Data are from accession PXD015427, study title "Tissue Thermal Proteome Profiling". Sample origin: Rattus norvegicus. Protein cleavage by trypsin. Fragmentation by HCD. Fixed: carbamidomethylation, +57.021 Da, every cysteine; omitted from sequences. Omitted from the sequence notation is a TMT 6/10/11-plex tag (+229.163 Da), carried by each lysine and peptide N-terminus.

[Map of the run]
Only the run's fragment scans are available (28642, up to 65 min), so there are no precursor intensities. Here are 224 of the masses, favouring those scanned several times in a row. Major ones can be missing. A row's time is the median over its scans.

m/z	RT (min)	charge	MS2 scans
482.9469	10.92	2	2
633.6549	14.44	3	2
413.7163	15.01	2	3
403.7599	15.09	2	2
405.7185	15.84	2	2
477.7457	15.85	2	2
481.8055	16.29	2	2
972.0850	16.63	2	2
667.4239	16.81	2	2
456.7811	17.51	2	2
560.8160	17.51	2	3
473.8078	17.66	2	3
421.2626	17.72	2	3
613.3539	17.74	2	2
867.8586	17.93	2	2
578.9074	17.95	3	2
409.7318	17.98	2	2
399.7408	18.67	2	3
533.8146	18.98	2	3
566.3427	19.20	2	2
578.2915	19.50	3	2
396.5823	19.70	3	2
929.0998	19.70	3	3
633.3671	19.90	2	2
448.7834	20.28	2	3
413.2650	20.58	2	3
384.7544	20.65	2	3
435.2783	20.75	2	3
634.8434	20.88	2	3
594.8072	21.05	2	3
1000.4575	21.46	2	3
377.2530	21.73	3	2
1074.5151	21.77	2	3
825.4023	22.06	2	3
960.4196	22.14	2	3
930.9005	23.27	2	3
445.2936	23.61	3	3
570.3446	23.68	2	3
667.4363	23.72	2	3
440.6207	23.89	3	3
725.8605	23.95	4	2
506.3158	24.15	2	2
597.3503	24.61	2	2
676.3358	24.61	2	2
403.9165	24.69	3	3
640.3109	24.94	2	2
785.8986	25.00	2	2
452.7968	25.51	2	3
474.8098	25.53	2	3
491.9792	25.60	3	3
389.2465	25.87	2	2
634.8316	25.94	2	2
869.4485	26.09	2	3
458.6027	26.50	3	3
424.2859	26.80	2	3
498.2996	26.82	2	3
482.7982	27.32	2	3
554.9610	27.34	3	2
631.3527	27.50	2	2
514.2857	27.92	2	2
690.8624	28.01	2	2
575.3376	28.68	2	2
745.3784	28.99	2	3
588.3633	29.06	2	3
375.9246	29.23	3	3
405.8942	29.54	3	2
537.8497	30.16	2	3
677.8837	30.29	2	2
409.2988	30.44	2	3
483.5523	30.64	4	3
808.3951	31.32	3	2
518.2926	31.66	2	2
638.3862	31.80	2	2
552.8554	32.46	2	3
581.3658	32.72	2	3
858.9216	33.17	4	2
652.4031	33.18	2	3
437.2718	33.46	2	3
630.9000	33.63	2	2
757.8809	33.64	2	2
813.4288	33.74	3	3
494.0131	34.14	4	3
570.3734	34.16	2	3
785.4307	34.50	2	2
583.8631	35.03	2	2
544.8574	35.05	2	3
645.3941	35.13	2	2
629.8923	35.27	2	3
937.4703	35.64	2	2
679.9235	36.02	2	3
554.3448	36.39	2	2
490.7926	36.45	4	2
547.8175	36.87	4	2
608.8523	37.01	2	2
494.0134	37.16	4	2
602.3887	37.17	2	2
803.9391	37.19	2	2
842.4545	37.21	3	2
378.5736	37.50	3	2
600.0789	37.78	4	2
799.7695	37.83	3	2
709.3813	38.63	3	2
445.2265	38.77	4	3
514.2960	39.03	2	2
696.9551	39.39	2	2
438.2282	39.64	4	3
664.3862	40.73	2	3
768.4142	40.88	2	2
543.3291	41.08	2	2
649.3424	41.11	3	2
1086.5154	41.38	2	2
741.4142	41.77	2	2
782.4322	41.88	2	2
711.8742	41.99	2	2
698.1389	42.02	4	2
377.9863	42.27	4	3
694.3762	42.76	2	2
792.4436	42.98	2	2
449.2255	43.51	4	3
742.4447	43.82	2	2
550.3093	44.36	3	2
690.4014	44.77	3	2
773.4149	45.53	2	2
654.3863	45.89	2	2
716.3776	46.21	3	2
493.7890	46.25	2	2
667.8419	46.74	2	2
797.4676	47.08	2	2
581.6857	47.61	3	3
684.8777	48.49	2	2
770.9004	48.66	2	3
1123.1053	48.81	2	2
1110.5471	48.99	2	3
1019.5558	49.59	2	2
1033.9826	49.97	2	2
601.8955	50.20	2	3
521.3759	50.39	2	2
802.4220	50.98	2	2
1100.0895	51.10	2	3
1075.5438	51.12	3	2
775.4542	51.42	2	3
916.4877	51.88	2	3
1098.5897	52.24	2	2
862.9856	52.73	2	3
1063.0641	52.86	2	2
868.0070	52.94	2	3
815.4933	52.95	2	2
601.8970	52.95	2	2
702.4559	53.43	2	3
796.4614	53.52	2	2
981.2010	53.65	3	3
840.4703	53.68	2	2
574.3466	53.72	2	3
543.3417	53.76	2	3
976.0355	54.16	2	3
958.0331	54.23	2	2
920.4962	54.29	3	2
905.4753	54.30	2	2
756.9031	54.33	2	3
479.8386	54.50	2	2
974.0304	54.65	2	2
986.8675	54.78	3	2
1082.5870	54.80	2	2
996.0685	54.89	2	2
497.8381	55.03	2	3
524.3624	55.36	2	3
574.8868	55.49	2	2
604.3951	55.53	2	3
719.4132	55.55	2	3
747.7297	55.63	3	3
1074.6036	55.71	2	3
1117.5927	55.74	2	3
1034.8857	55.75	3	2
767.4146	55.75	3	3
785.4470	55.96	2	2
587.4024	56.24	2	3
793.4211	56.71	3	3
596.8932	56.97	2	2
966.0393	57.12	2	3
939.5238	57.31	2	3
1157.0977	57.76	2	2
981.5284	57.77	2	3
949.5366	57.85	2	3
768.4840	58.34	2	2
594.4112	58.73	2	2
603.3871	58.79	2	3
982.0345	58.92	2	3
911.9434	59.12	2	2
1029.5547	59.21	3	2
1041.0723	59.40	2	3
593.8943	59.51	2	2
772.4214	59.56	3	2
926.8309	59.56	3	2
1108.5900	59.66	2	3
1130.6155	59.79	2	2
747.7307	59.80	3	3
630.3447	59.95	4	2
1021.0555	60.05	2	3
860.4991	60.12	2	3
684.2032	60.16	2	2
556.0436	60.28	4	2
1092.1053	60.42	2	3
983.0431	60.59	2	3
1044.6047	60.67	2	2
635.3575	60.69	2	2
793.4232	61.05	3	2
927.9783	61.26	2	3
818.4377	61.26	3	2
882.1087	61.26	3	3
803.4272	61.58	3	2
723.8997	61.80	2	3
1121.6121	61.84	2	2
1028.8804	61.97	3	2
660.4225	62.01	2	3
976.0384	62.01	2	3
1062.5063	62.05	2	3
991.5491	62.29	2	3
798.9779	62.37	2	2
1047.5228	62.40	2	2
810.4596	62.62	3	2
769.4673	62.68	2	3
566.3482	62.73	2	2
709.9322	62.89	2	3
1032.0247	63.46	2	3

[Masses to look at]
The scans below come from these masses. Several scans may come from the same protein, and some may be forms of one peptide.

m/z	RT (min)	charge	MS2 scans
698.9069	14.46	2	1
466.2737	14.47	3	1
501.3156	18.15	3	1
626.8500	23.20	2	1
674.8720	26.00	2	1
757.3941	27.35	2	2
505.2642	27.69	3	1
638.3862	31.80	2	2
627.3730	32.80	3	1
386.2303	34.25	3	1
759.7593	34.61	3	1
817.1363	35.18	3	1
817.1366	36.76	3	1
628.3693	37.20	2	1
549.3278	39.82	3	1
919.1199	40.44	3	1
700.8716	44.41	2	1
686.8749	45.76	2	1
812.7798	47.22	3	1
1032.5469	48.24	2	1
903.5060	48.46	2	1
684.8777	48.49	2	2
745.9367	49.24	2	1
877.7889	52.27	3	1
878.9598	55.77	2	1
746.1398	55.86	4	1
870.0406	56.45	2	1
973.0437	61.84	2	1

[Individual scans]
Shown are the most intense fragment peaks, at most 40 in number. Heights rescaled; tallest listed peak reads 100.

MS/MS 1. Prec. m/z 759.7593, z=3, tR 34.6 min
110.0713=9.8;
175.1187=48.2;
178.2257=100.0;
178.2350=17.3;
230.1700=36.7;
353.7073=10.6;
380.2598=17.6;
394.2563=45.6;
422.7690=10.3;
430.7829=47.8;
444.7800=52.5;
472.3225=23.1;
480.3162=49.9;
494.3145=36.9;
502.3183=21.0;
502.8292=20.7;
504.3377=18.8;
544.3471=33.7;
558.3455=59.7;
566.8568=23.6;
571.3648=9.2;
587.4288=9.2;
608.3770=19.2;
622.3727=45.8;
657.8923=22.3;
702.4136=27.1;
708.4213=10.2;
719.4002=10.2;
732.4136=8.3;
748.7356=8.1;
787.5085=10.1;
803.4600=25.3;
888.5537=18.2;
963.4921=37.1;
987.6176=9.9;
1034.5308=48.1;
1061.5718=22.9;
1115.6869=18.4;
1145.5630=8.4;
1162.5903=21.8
What it could be:
1. KAETVQQACTTELALR - 99%
From: DNA fragmentation factor subunit alpha (Dffa, A0ABK0LL66)
Matched peaks:
ion	m/z
y_1	175.1187
whole tag	230.1700
b_3²⁺	394.2563
b_4²⁺	444.7800
y_4	472.3225
b_5²⁺	494.3145
b_6²⁺	558.3455
b_1	587.4288
b_7²⁺	622.3727
b_8²⁺	657.8923
y_6	702.4136
b_3	787.5085
y_7	803.4600
b_4	888.5537
y_8	963.4921
b_5	987.6176
y_9	1034.5308
b_6	1115.6869
y_10-NH3	1145.5630
y_10	1162.5903

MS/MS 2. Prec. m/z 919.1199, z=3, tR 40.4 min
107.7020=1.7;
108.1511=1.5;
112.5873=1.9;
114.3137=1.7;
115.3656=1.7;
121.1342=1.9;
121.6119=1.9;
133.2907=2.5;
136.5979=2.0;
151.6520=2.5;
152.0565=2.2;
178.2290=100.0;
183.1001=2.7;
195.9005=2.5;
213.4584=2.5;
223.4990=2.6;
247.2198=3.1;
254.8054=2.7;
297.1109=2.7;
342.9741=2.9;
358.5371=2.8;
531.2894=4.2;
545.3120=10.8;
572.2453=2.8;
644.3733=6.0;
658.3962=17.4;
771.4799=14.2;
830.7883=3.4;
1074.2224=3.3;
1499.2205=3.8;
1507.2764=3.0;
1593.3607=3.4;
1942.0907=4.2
What it could be:
1. DTVIIVSEPSEDEESHDLPSATR - 60%
From: SWI/SNF-related matrix-associated actin-dependent regulator of chromatin subfamily A containing DEAD/H box 1 (Smarcad1, D3Z9Z9), if the peptide is right
Matched peaks:
ion	m/z
y_5	531.2894
b_3	545.3120
y_6	644.3733
b_4	658.3962
b_5	771.4799

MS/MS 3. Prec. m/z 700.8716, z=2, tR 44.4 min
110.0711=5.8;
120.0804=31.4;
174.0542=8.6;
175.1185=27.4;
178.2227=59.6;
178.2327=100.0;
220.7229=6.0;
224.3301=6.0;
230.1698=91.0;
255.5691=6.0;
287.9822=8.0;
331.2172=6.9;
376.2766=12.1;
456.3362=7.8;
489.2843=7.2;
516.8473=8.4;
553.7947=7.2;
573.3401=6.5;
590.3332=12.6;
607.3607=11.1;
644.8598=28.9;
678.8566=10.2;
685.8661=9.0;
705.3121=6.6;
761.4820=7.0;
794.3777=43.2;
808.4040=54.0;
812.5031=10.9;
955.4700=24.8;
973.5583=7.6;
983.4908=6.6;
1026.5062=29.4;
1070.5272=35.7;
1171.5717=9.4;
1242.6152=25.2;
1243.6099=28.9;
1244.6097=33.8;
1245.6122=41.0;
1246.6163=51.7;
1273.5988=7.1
What it could be:
1. TSATW(+31.99)FALSR - 90%
From: Sodium/potassium-transporting ATPase subunit alpha-1 (Atp1a1, P06685)
Matched peaks:
ion	m/z
immonium F	120.0804
y_1	175.1185
whole tag	230.1698
b_1	331.2172
b_3	489.2843
b_4	590.3332
y_6-NH3	794.3777
b_5	808.4040
b_6	955.4700
y_8	983.4908
b_7	1026.5062
y_9	1070.5272

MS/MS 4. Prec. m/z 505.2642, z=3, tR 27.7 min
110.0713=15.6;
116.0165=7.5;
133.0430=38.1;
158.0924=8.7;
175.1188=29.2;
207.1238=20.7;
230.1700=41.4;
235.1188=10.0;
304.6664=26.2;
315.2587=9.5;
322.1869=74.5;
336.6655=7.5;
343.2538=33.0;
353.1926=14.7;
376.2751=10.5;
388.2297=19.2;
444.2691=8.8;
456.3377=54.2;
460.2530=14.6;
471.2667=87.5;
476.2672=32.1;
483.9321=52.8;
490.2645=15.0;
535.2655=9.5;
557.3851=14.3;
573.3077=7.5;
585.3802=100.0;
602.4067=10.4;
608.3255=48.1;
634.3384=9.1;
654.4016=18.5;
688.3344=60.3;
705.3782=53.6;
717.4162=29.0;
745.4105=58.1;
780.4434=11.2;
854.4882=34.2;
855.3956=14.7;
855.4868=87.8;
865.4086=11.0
What it could be:
1. LLECPHM(+15.99)NVR - 99%
From: Importin 4 (Predicted), isoform CRA_b (Ipo4, A6KH24)
Matched peaks:
ion	m/z
immonium H	110.0713
immonium C(cam)	133.0430
y_1-NH3	158.0924
y_1	175.1188
whole tag	230.1700
y_5-CH4SO²⁺	304.6664
a_1	315.2587
y_5²⁺	336.6655
b_1	343.2538
y_3	388.2297
b_2	456.3377
y_4-CH4SO	471.2667
precursor-CH4SO³⁺	483.9321
b_6²⁺	490.2645
y_4	535.2655
a_3	557.3851
b_3	585.3802
y_5-CH4SO	608.3255
y_6-CH4SO	705.3782
a_4	717.4162
b_4	745.4105
y_7-CH4SO	865.4086

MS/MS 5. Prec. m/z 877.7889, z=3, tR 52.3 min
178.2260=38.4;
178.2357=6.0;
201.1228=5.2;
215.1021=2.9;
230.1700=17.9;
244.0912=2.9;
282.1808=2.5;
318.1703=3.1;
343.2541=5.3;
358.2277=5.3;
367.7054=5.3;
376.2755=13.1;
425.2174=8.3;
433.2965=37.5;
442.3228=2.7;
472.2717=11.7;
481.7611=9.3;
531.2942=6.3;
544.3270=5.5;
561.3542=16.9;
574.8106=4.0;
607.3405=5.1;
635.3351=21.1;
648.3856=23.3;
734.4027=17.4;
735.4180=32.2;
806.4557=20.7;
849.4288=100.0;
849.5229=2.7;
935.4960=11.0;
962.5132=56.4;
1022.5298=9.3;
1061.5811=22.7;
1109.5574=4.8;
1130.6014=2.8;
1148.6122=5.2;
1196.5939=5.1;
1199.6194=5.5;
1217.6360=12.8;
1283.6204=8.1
What it could be:
1. QNYVDLVSSLSSSSEASSQGK - 99%
From: Enoyl-CoA delta isomerase 2 (Eci2, Q5XIC0)
Matched peaks:
ion	m/z
int SL	201.1228
int VD	215.1021
whole tag	230.1700
b_1	358.2277
y_1	376.2755
y_2	433.2965
b_2	472.2717
y_3-NH3	544.3270
y_3	561.3542
a_3	607.3405
b_3	635.3351
y_4	648.3856
b_4	734.4027
y_5	735.4180
y_6	806.4557
b_5	849.4288
y_7	935.4960
b_6	962.5132
y_8	1022.5298
b_7	1061.5811
y_9	1109.5574
b_8-H2O	1130.6014
b_8	1148.6122
y_10	1196.5939
b_9-H2O	1217.6360
y_11	1283.6204

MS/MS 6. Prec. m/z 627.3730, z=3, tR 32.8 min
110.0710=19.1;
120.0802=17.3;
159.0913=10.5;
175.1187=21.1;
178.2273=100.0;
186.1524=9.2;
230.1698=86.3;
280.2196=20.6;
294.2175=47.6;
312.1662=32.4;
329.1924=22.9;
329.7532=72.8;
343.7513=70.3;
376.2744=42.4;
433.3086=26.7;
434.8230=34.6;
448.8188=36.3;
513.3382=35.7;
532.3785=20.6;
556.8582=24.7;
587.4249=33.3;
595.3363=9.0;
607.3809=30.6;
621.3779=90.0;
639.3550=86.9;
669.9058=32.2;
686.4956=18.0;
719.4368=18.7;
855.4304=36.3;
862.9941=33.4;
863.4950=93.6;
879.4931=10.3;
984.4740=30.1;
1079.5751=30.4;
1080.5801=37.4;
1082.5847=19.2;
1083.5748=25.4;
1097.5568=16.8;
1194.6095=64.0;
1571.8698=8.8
What it could be:
1. KVPLESEPVNPGR - 99%
From: UBX domain-containing protein 11 (Ubxn11, Q8R512)
Matched peaks:
ion	m/z
y_1	175.1187
whole tag	230.1698
b_1²⁺	294.2175
y_3-NH3	312.1662
y_3	329.1924
b_2²⁺	343.7513
b_4²⁺	448.8188
b_5²⁺	513.3382
b_6²⁺	556.8582
b_1	587.4249
b_7²⁺	621.3779
y_6	639.3550
b_8²⁺	669.9058
b_2	686.4956
b_9²⁺	719.4368
y_8	855.4304
y_9	984.4740
y_10	1097.5568
y_11	1194.6095

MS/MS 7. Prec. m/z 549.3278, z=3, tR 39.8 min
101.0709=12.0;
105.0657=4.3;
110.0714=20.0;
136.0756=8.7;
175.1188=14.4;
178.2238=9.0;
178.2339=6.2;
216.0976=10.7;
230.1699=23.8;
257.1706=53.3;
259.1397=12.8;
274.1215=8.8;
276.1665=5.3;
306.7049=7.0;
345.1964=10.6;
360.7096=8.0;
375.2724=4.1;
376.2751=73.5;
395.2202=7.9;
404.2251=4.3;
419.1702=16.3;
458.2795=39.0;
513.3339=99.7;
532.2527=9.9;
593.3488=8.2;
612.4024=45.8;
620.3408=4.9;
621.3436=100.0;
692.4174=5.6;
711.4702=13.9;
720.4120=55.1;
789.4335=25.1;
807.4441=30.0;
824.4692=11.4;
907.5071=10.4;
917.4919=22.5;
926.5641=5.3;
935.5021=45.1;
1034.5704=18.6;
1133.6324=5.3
What it could be:
1. DLYVSQVVHK - 99%
From: Serine protease inhibitor A3L (Serpina3l, P05544) (or a close relative)
Matched peaks:
ion	m/z
immonium Q	101.0709
immonium H	110.0714
immonium Y	136.0756
int SQ	216.0976
whole tag	230.1699
y_2²⁺	257.1706
y_3²⁺	306.7049
b_1	345.1964
y_1	376.2751
b_2	458.2795
y_2	513.3339
a_3	593.3488
y_3	612.4024
b_3	621.3436
a_4	692.4174
y_4	711.4702
b_4	720.4120
b_5-H2O	789.4335
b_5	807.4441
a_6	907.5071
b_6-H2O	917.4919
y_6	926.5641
b_6	935.5021
b_7	1034.5704
b_8	1133.6324

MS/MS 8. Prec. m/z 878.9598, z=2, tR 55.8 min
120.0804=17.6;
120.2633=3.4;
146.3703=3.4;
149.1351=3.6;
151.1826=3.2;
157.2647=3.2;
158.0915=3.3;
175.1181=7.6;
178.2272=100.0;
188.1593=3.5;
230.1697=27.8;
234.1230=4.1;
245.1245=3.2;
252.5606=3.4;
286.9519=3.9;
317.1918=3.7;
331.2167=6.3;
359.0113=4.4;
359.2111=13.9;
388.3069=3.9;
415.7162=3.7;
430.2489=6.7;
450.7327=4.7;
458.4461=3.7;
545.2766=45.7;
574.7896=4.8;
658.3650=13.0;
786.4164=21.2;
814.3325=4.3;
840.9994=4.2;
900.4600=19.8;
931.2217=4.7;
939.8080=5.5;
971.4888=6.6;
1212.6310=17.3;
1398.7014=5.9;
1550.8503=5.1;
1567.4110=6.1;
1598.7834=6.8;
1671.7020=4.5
What it could be:
1. EADIQNFTSFISR - 99%
From: Enoyl-CoA delta isomerase 1, mitochondrial (Eci1, P23965)
Matched peaks:
ion	m/z
immonium F	120.0804
y_1-NH3	158.0915
y_1	175.1181
whole tag	230.1697
y_2-NH3	245.1245
a_1	331.2167
b_1	359.2111
b_2	430.2489
b_3	545.2766
b_4	658.3650
b_5	786.4164
b_6	900.4600
y_8	971.4888
y_10	1212.6310
y_12	1398.7014

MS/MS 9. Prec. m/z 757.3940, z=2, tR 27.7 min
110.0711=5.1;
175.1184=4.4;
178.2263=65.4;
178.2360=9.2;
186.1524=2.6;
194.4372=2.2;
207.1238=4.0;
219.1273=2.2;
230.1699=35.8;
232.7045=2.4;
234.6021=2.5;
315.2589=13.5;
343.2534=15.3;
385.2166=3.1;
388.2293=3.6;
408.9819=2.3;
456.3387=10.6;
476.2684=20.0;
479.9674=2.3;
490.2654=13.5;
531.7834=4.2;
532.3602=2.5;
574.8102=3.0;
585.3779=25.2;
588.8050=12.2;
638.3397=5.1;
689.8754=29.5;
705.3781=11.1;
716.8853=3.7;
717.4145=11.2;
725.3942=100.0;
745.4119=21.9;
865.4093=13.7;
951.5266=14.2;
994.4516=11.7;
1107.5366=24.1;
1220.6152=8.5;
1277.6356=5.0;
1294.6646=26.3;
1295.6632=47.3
Same neutral mass as scan 4, at another charge and at about the same time. Shared peaks include scan 4's b_1, b_2, b_3, b_4, b_6²⁺, y_1 and y_3.
What it could be:
1. LLECPHM(+15.99)NVR - 99%
From: Importin 4 (Predicted), isoform CRA_b (Ipo4, A6KH24)
Matched peaks:
ion	m/z
immonium H	110.0711
y_1	175.1184
whole tag	230.1699
a_1	315.2589
b_1	343.2534
y_3	388.2293
b_2	456.3387
b_6²⁺	490.2654
b_3	585.3779
y_6-CH4SO	705.3781
a_4	717.4145
precursor-CH4SO²⁺	725.3942
b_4	745.4119
y_7-CH4SO	865.4093
y_8-CH4SO	994.4516
y_9-CH4SO	1107.5366

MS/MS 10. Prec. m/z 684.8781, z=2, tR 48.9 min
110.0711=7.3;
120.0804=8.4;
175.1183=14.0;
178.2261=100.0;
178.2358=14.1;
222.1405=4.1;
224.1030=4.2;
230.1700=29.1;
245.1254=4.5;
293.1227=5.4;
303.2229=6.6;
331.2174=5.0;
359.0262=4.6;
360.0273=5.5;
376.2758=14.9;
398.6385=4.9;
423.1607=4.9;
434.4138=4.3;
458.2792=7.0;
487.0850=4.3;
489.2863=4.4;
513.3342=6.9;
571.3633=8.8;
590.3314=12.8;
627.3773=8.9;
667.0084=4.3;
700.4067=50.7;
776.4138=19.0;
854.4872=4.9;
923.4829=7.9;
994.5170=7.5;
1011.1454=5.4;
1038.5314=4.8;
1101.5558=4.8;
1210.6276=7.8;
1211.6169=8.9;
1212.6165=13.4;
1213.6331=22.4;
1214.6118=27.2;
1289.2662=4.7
Compared with scan 3, the neutral mass is about 31.99 Da lighter. The peaks in common include scan 3's b_1, b_3, b_4 and y_1. Moved by the same mass: scan 3's b_5 to 776.4138, b_6 to 923.4829, b_7 to 994.5170, y_9 to 1038.5314.
What it could be:
1. TSATWFALSR - 99%
From: Sodium/potassium-transporting ATPase subunit alpha-1 (Atp1a1, P06685)
Matched peaks:
ion	m/z
immonium F	120.0804
y_1	175.1183
whole tag	230.1700
y_2-NH3	245.1254
a_1	303.2229
b_1	331.2174
b_3	489.2863
b_4	590.3314
b_5	776.4138
b_6	923.4829
b_7	994.5170
y_9	1038.5314

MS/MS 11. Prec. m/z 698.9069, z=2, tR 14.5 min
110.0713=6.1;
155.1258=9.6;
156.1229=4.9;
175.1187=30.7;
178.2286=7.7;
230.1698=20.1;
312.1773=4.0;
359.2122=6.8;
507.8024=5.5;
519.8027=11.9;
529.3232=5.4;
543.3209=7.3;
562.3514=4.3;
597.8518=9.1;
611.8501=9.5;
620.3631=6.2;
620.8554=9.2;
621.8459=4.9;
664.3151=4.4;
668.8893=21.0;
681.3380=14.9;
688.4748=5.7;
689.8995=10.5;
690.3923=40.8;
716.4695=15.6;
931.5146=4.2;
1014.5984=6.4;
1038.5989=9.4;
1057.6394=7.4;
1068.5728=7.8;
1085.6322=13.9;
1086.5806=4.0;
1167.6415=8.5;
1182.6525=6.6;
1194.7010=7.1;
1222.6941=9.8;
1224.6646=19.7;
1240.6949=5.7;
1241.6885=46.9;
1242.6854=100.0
What it could be:
1. EKPNSAHR - 98%
From: Protein diaphanous homolog 1 (Diaph1, F1M775)
Matched peaks:
ion	m/z
immonium H	110.0713
y_1	175.1187
whole tag	230.1698
y_2	312.1773
b_1	359.2122
b_5²⁺	507.8024
y_7²⁺	519.8027
b_6²⁺	543.3209
b_7²⁺	611.8501
y_6-NH3	664.3151
y_6	681.3380
a_2	688.4748
precursor-H2O²⁺	689.8995
precursor-NH3²⁺	690.3923
b_2	716.4695
b_5	1014.5984
y_7	1038.5989
a_6	1057.6394
b_6	1085.6322
a_7	1194.7010
b_7	1222.6941

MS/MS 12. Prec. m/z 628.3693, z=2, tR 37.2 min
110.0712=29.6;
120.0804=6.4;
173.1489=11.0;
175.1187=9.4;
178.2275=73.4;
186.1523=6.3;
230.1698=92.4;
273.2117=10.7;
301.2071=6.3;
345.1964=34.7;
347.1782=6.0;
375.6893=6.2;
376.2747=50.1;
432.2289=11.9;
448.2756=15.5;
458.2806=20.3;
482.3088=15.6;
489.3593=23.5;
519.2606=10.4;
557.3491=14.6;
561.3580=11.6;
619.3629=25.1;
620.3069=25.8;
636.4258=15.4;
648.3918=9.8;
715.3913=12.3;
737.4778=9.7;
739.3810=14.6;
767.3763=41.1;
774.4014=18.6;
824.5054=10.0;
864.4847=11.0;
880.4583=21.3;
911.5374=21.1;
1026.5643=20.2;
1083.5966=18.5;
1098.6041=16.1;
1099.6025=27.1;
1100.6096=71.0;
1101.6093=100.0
What it could be:
1. DSSTFLK - 99%
From: N(6)-adenosine-methyltransferase non-catalytic subunit METTL14 (Mettl14, A6HVI9)
Matched peaks:
ion	m/z
immonium F	120.0804
whole tag	230.1698
b_1	345.1964
y_1	376.2747
b_2	432.2289
y_2	489.3593
b_3	519.2606
precursor-H2O²⁺	619.3629
b_4	620.3069
y_3	636.4258
y_4	737.4778
a_5	739.3810
b_5	767.3763
y_5	824.5054
b_6	880.4583
y_6	911.5374

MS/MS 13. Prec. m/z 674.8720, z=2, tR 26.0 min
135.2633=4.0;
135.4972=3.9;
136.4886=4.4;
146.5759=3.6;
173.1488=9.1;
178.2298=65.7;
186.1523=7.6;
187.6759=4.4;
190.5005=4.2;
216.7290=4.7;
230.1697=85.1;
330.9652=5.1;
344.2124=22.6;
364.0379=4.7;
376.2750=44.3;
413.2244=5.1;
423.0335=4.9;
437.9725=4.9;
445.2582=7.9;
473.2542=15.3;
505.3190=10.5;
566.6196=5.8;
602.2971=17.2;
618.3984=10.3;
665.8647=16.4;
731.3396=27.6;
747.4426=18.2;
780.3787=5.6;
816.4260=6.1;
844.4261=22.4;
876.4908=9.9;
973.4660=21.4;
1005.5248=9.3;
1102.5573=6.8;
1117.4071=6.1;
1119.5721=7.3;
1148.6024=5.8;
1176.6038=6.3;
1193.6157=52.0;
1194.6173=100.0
What it could be:
1. NEEELEK - 99%
From: Striatin interacting protein 2 (Strip2, A0A8I6G7M4)
Matched peaks:
ion	m/z
whole tag	230.1697
b_1	344.2124
y_1	376.2750
a_2	445.2582
b_2	473.2542
y_2	505.3190
b_3	602.2971
y_3	618.3984
precursor-H2O²⁺	665.8647
b_4	731.3396
y_4	747.4426
a_5	816.4260
b_5	844.4261
y_5	876.4908
b_6	973.4660
y_6	1005.5248

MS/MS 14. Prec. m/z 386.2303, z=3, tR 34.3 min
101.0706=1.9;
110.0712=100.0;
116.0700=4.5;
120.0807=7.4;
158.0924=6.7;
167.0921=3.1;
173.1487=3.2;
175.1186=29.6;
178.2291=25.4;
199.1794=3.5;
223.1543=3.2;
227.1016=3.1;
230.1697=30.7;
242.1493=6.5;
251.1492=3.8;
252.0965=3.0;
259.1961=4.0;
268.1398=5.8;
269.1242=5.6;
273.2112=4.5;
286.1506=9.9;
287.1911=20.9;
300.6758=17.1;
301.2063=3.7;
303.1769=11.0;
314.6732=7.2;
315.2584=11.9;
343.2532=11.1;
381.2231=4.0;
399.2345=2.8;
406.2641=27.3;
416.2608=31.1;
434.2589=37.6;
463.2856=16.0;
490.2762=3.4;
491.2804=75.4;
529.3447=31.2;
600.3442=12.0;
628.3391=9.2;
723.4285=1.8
What it could be:
1. GFGHLLQR - 99%
From: Serine protease inhibitor A3L (Serpina3l, P05544) (or a close relative)
Matched peaks:
ion	m/z
immonium Q	101.0706
immonium H	110.0712
immonium F	120.0807
y_1-NH3	158.0924
y_1	175.1186
int HL-CO	223.1543
whole tag	230.1697
int LQ	242.1493
int HL	251.1492
a_1	259.1961
y_2-NH3	286.1506
b_1	287.1911
y_2	303.1769
b_4²⁺	314.6732
y_3-NH3	399.2345
a_2	406.2641
y_3	416.2608
b_2	434.2589
a_3	463.2856
b_3	491.2804
y_4	529.3447
a_4	600.3442
b_4	628.3391
y_6	723.4285

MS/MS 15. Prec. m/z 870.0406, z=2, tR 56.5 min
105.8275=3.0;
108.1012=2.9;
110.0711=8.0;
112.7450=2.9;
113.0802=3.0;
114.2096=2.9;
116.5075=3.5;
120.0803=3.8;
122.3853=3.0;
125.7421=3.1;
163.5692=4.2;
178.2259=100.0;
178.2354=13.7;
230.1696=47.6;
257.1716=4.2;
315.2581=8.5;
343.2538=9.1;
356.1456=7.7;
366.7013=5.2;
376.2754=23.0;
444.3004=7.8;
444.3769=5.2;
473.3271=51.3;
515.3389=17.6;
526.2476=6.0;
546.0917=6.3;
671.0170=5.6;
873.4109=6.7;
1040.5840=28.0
What it could be:
1. LTAPEEVALLPK - 99%
From: 5-formyltetrahydrofolate cyclo-ligase (Mthfs, A0ABK0LXC0)
Matched peaks:
ion	m/z
whole tag	230.1696
a_1	315.2581
b_1	343.2538
int PEE	356.1456
y_1	376.2754
b_2	444.3004
y_2	473.3271
b_3	515.3389
int PEEVA	526.2476
b_8	1040.5840

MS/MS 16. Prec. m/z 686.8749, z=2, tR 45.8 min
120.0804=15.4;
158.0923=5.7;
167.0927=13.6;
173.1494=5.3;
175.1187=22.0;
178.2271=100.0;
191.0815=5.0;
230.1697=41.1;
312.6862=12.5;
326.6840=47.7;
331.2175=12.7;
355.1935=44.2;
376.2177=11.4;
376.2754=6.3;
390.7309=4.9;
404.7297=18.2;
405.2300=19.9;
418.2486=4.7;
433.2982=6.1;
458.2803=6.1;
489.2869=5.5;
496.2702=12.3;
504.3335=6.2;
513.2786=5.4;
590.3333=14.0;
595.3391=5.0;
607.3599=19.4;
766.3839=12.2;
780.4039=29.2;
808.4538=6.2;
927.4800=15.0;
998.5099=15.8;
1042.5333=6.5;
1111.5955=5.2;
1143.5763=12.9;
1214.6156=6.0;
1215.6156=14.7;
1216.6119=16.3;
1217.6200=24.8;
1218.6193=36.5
Against scan 10, this peptide measures about 3.99 Da heavier. Shared peaks include that scan's b_1, b_3, b_4 and y_1. Shifted by that mass: that scan's b_5 to 780.4039, b_6 to 927.4800, b_7 to 998.5099, y_9 to 1042.5333.
What it could be:
1. TSATW(+3.99)FALSR - 90%
From: Sodium/potassium-transporting ATPase subunit alpha-1 (Atp1a1, P06685)
Matched peaks:
ion	m/z
immonium F	120.0804
y_1-NH3	158.0923
y_1	175.1187
whole tag	230.1697
b_1	331.2175
b_2	418.2486
b_3	489.2869
b_4	590.3333
y_6-NH3	766.3839
b_5	780.4039
b_6	927.4800
b_7	998.5099
y_9	1042.5333
b_8	1111.5955

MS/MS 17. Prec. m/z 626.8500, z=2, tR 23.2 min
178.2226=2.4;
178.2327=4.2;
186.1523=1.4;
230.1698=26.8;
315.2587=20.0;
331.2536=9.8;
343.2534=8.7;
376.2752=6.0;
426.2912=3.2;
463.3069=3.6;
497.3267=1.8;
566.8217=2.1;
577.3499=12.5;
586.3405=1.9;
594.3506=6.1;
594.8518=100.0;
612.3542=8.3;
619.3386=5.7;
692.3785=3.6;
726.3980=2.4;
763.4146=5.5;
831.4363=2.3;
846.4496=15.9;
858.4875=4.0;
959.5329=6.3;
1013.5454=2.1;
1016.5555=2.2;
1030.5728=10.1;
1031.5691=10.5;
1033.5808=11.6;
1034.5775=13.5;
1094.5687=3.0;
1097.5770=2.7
What it could be:
1. IM(+15.99)ADNSK - 99%
From: Enoyl-CoA delta isomerase 1, mitochondrial (Eci1, P23965)
Matched peaks:
ion	m/z
whole tag	230.1698
a_1	315.2587
b_1	343.2534
y_1	376.2752
b_2-CH4SO	426.2912
y_2	463.3069
b_3-CH4SO	497.3267
y_3	577.3499
precursor-CH4SO²⁺	594.8518
b_4-CH4SO	612.3542
y_4	692.3785
b_5-CH4SO	726.3980
y_5	763.4146
y_6-CH4SO	846.4496

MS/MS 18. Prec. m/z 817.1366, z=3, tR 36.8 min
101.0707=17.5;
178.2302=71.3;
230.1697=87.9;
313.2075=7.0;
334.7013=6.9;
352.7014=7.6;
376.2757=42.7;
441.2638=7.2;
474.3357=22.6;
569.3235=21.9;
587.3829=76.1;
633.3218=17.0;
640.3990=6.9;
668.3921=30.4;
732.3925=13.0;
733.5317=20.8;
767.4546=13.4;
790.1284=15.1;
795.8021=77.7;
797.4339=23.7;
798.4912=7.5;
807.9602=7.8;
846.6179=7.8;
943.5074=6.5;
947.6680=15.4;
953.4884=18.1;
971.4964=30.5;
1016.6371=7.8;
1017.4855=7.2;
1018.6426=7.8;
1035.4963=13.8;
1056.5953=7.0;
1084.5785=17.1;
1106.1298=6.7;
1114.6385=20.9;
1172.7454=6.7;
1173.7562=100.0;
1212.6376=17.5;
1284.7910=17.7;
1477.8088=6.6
What it could be:
1. M(+15.99)QQVESSLQPETLKK - 99%
From: Serine protease inhibitor A3L (Serpina3l, P05544) (or a close relative)
Matched peaks:
ion	m/z
immonium Q	101.0707
whole tag	230.1697
y_1	376.2757
b_2-CH4SO	441.2638
y_4²⁺	474.3357
b_3-CH4SO	569.3235
y_6²⁺	587.3829
b_3	633.3218
b_4-CH4SO	668.3921
b_4	732.3925
y_2	733.5317
precursor-CH4SO³⁺	795.8021
b_5-CH4SO	797.4339
int PETLK	798.4912
y_3	846.6179
y_4	947.6680
b_7-CH4SO	971.4964
b_7-H2O	1017.4855
b_7	1035.4963
b_8-CH4SO	1084.5785
y_6	1173.7562
b_9-CH4SO	1212.6376
y_7-NH3	1284.7910

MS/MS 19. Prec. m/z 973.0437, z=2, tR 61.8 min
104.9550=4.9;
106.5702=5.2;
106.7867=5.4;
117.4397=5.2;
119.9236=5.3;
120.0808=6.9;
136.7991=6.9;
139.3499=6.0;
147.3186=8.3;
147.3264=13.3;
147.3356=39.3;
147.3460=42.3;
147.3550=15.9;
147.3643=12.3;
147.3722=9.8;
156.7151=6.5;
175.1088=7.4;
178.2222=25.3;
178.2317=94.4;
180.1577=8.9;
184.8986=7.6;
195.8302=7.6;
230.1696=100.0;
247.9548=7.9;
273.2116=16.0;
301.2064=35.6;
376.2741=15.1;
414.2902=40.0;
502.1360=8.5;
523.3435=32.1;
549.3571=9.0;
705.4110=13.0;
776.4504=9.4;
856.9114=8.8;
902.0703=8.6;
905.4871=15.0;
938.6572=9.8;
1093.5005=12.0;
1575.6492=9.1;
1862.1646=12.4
What it could be:
1. ALYQAEAFIADFK - 99%
From: Serine protease inhibitor A3L (Serpina3l, P05544)
Matched peaks:
ion	m/z
immonium F	120.0808
whole tag	230.1696
a_1	273.2116
b_1	301.2064
y_1	376.2741
b_2	414.2902
y_2	523.3435
a_3	549.3571
b_4	705.4110
b_5	776.4504
b_6	905.4871

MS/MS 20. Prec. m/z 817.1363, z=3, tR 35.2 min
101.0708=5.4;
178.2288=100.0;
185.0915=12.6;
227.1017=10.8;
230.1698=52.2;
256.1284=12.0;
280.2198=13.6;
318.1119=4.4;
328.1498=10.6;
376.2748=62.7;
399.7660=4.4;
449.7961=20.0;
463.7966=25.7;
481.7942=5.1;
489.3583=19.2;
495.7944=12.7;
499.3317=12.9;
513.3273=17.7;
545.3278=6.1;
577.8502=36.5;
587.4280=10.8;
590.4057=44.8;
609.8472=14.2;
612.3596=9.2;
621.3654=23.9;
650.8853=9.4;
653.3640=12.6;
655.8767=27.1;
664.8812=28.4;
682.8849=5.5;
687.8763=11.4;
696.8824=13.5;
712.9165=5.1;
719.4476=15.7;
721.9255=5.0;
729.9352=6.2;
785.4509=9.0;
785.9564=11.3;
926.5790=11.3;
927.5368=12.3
What it could be:
1. KM(+15.99)QQVESSLQPETLK - 99%
From: Serine protease inhibitor A3L (Serpina3l, P05544) (or a close relative)
Matched peaks:
ion	m/z
immonium Q	101.0708
whole tag	230.1698
int PET	328.1498
y_1	376.2748
y_2	489.3583
b_4²⁺	495.7944
b_5²⁺	545.3278
b_1	587.4280
y_3	590.4057
b_6²⁺	609.8472
b_7²⁺	653.3640
b_8-H2O²⁺	687.8763
b_8²⁺	696.8824
y_4	719.4476
b_4-CH4SO	926.5790
y_6-NH3	927.5368

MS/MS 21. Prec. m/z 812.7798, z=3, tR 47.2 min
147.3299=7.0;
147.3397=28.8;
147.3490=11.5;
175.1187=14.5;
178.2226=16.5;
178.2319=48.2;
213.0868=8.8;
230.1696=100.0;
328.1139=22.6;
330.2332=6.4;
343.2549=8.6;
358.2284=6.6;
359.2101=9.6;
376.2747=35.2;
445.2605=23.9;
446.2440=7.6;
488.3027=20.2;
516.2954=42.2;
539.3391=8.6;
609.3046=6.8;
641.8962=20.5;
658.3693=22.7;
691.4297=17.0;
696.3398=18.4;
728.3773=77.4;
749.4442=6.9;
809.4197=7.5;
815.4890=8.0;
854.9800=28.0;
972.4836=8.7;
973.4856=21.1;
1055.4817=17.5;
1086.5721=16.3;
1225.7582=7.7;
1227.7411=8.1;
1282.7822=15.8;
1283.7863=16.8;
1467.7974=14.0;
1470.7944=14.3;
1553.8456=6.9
What it could be:
1. GASAPDPDDVGPLKPCLLR - 99%
From: DNA fragmentation factor subunit alpha (Dffa, A0ABK0LL66)
Matched peaks:
ion	m/z
y_1	175.1187
whole tag	230.1696
int DPD	328.1139
a_2	330.2332
b_2	358.2284
b_3	445.2605
a_4	488.3027
b_4	516.2954
y_9²⁺	641.8962
y_5	658.3693
y_10²⁺	691.4297
b_6	728.3773
y_13²⁺	854.9800
b_9	1055.4817
y_8	1225.7582
y_9	1282.7822
y_9+i	1283.7863

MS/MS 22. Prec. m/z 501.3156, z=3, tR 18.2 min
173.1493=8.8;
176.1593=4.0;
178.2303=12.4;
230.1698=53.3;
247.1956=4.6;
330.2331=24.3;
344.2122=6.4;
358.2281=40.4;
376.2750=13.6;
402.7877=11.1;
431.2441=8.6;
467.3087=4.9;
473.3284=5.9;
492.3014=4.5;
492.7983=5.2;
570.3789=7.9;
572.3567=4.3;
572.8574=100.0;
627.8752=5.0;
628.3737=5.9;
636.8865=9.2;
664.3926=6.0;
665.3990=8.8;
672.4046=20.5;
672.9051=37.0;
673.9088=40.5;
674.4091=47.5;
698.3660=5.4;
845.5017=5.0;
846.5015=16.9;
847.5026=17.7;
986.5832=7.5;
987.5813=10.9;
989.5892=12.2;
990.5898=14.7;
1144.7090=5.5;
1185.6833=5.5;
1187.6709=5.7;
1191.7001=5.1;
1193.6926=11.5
What it could be:
1. QPNEAKK - 95%
From: Serine protease inhibitor A3L (Serpina3l, P05544)
Matched peaks:
ion	m/z
whole tag	230.1698
a_1	330.2331
b_1	358.2281
y_1	376.2750
y_3²⁺	402.7877
y_4²⁺	467.3087
y_6²⁺	572.8574
b_4	698.3660
y_6	1144.7090

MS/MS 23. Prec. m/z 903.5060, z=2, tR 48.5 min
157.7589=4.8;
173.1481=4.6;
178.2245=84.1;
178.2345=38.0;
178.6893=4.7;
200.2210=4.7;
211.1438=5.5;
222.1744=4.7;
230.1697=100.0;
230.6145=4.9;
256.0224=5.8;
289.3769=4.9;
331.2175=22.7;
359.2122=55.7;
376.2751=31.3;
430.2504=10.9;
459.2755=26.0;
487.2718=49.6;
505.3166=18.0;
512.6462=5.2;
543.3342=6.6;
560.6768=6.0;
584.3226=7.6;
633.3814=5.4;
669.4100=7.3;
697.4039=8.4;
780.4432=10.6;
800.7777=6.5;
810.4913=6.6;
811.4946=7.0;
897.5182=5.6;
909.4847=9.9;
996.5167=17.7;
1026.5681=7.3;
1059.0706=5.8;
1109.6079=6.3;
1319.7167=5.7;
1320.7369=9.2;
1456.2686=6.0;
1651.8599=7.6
What it could be:
1. EQPILSEFQEK - 99%
From: Serine protease inhibitor A3L (Serpina3l, P05544) (or a close relative)
Matched peaks:
ion	m/z
int PI	211.1438
whole tag	230.1697
a_1	331.2175
b_1	359.2122
y_1	376.2751
a_2	459.2755
b_2	487.2718
y_2	505.3166
b_3	584.3226
y_3	633.3814
a_4	669.4100
b_4	697.4039
y_4	780.4432
b_5	810.4913
b_6	897.5182
y_5	909.4847
y_6	996.5167
b_7	1026.5681
y_7	1109.6079

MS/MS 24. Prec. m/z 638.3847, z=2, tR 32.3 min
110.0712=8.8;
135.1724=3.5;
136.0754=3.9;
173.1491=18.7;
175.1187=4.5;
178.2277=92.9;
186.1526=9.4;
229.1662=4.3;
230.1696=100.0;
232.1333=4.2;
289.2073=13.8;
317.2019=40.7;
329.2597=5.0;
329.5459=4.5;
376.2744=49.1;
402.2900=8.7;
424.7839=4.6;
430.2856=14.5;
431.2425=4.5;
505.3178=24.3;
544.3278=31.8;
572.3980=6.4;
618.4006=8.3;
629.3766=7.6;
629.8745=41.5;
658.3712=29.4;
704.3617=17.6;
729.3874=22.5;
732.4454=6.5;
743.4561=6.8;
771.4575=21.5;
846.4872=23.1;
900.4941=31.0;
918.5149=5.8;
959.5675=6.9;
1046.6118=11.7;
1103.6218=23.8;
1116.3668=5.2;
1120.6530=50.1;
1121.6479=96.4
What it could be:
1. SINNLEK - 99%
From: SWI/SNF-related matrix-associated actin-dependent regulator of chromatin subfamily A containing DEAD/H box 1 (Smarcad1, D3Z9Z9)
Matched peaks:
ion	m/z
whole tag	230.1696
a_1	289.2073
b_1	317.2019
y_1	376.2744
a_2	402.2900
b_2	430.2856
y_2	505.3178
b_3	544.3278
y_3	618.4006
precursor-H2O²⁺	629.3766
precursor-NH3²⁺	629.8745
b_4	658.3712
y_4	732.4454
a_5	743.4561
b_5	771.4575
y_5	846.4872
b_6	900.4941
y_6	959.5675

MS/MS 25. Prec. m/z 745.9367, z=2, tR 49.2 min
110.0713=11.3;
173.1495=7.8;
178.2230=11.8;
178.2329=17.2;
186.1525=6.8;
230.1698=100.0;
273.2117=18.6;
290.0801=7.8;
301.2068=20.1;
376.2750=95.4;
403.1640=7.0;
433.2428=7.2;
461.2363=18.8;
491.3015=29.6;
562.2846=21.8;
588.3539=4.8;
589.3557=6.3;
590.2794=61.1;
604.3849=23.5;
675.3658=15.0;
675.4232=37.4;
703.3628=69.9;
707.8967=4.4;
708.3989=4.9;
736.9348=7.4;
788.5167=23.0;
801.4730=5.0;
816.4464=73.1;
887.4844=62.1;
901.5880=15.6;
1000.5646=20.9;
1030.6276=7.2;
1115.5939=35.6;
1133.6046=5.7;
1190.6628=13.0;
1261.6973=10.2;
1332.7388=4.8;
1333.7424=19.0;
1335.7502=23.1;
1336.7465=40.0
What it could be:
1. ACELLAIDK - 99%
From: DNA fragmentation factor subunit alpha (Dffa, A0ABK0LL66)
Matched peaks:
ion	m/z
whole tag	230.1698
a_1	273.2117
int CE	290.0801
b_1	301.2068
y_1	376.2750
int CEL	403.1640
a_2	433.2428
b_2	461.2363
y_2	491.3015
a_3	562.2846
b_3	590.2794
y_3	604.3849
a_4	675.3658
y_4	675.4232
b_4	703.3628
precursor-H2O²⁺	736.9348
b_5	816.4464
b_6	887.4844
y_6	901.5880
b_7	1000.5646
y_7	1030.6276
b_8	1115.5939
y_8	1190.6628

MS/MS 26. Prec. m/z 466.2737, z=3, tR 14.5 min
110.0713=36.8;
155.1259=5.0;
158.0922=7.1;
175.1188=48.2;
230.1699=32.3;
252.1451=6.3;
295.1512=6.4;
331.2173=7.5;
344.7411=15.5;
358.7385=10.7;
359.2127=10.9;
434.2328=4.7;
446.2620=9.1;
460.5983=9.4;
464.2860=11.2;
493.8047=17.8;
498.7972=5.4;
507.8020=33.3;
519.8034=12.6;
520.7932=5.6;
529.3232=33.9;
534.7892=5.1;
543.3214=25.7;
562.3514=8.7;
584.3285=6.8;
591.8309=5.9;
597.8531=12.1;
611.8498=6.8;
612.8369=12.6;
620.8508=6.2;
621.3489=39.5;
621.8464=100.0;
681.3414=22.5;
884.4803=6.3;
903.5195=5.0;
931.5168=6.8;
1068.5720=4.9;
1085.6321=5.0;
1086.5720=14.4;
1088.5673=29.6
The same neutral mass as scan 11, in a different charge state and at about the same time. Shared peaks include scan 11's b_1, b_5²⁺, b_6, b_6²⁺, b_7²⁺, y_1, y_6 and y_7²⁺.
What it could be:
1. EKPNSAHR - 99%
From: Protein diaphanous homolog 1 (Diaph1, F1M775)
Matched peaks:
ion	m/z
immonium H	110.0713
y_1-NH3	158.0922
y_1	175.1188
whole tag	230.1699
y_2-NH3	295.1512
a_1	331.2173
b_2²⁺	358.7385
b_1	359.2127
precursor-NH3³⁺	460.5983
b_4²⁺	464.2860
b_5-H2O²⁺	498.7972
b_5²⁺	507.8020
y_7²⁺	519.8034
b_6²⁺	543.3214
b_7²⁺	611.8498
y_6	681.3414
b_6	1085.6321

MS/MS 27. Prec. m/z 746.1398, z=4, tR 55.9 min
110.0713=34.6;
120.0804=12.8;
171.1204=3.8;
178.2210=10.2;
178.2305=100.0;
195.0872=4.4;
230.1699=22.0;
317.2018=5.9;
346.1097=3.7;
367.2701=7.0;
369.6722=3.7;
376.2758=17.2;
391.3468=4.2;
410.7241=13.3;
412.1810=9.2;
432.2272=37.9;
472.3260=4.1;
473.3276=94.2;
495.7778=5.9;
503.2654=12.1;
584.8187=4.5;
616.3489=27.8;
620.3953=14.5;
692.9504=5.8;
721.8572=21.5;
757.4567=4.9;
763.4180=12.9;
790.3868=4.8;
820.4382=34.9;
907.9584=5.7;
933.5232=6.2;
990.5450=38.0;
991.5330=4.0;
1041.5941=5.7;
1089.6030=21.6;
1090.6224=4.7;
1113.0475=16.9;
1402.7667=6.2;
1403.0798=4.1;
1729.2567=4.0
What it could be:
1. SN(+0.98)AIFGLGVLAEHGGCPAQDHFPK - 99%
From: Importin 4 (Predicted), isoform CRA_b (Ipo4, A6KH24)
Matched peaks:
ion	m/z
immonium H	110.0713
immonium F	120.0804
int HG	195.0872
whole tag	230.1699
b_1	317.2018
y_1	376.2758
int PAQD	412.1810
b_2	432.2272
y_2	473.3276
b_3	503.2654
y_8²⁺	584.8187
b_4	616.3489
y_3	620.3953
y_11²⁺	721.8572
y_4	757.4567
b_5	763.4180
y_12²⁺	790.3868
b_6	820.4382
b_7	933.5232
b_8	990.5450
b_9	1089.6030
b_20²⁺	1113.0475
b_12	1402.7667

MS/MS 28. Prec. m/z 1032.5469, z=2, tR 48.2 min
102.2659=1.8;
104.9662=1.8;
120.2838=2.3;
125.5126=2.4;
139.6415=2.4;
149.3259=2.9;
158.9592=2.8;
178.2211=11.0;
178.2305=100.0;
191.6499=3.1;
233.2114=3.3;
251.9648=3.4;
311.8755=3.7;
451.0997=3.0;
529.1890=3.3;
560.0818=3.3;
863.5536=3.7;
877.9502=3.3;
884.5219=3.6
What it could be: unassigned

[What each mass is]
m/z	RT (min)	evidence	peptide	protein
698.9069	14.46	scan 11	EKPNSAHR	Diaph1
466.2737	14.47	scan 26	EKPNSAHR	Diaph1
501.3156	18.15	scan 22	QPNEAKK	Serpina3l
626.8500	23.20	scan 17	IM(+15.99)ADNSK	Eci1
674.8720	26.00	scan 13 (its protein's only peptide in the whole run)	NEEELEK	Strip2 (rests on one peptide)
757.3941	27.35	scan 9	LLECPHM(+15.99)NVR	Ipo4
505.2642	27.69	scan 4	LLECPHM(+15.99)NVR	Ipo4
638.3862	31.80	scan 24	SINNLEK	Smarcad1
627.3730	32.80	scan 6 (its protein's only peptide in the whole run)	KVPLESEPVNPGR	Ubxn11 (rests on one peptide)
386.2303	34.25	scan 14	GFGHLLQR	Serpina3l (or a close relative)
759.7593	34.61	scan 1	KAETVQQACTTELALR	Dffa
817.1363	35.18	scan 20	KM(+15.99)QQVESSLQPETLK	Serpina3l (or a close relative)
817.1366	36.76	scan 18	M(+15.99)QQVESSLQPETLKK	Serpina3l (or a close relative)
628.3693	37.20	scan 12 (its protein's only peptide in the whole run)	DSSTFLK	Mettl14 (rests on one peptide)
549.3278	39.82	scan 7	DLYVSQVVHK	Serpina3l (or a close relative)
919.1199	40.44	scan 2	DTVIIVSEPSEDEESHDLPSATR (uncertain)	Smarcad1, if the peptide is right
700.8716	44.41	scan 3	TSATW(+31.99)FALSR	Atp1a1
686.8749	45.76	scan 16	TSATW(+3.99)FALSR	Atp1a1
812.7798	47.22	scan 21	GASAPDPDDVGPLKPCLLR	Dffa
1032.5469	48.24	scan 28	unknown	-
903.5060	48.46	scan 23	EQPILSEFQEK	Serpina3l (or a close relative)
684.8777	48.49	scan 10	TSATWFALSR	Atp1a1
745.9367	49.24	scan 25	ACELLAIDK	Dffa
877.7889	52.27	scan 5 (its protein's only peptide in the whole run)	QNYVDLVSSLSSSSEASSQGK	Eci2 (rests on one peptide)
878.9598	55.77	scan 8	EADIQNFTSFISR	Eci1
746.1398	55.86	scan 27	SN(+0.98)AIFGLGVLAEHGGCPAQDHFPK	Ipo4
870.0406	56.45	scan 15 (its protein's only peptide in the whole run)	LTAPEEVALLPK	Mthfs (rests on one peptide)
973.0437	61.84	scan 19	ALYQAEAFIADFK	Serpina3l

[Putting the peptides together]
- Scans 1, 21 and 25: 3 peptides of DNA fragmentation factor subunit alpha (Dffa, A0ABK0LL66). These scans cover residues 6-24, 46-54 and 281-296 of its 331 residues.
- Scans 4, 9 and 27: 2 peptides of Importin 4 (Predicted), isoform CRA_b (Ipo4, A6KH24). These scans cover residues 706-715 and 917-940 of its 1081 residues.
- Scans 7, 14, 18, 19, 20, 22 and 23: 7 peptides of Serine protease inhibitor A3L (Serpina3l, P05544). These scans cover residues 114-121, 142-152, 155-174, 279-294 and 347-356 of its 413 residues. 5 of the peptides could also come from a close relative.
- Scans 8 and 17: 2 peptides of Enoyl-CoA delta isomerase 1, mitochondrial (Eci1, P23965). These scans cover residues 152-158 and 258-270 of its 289 residues.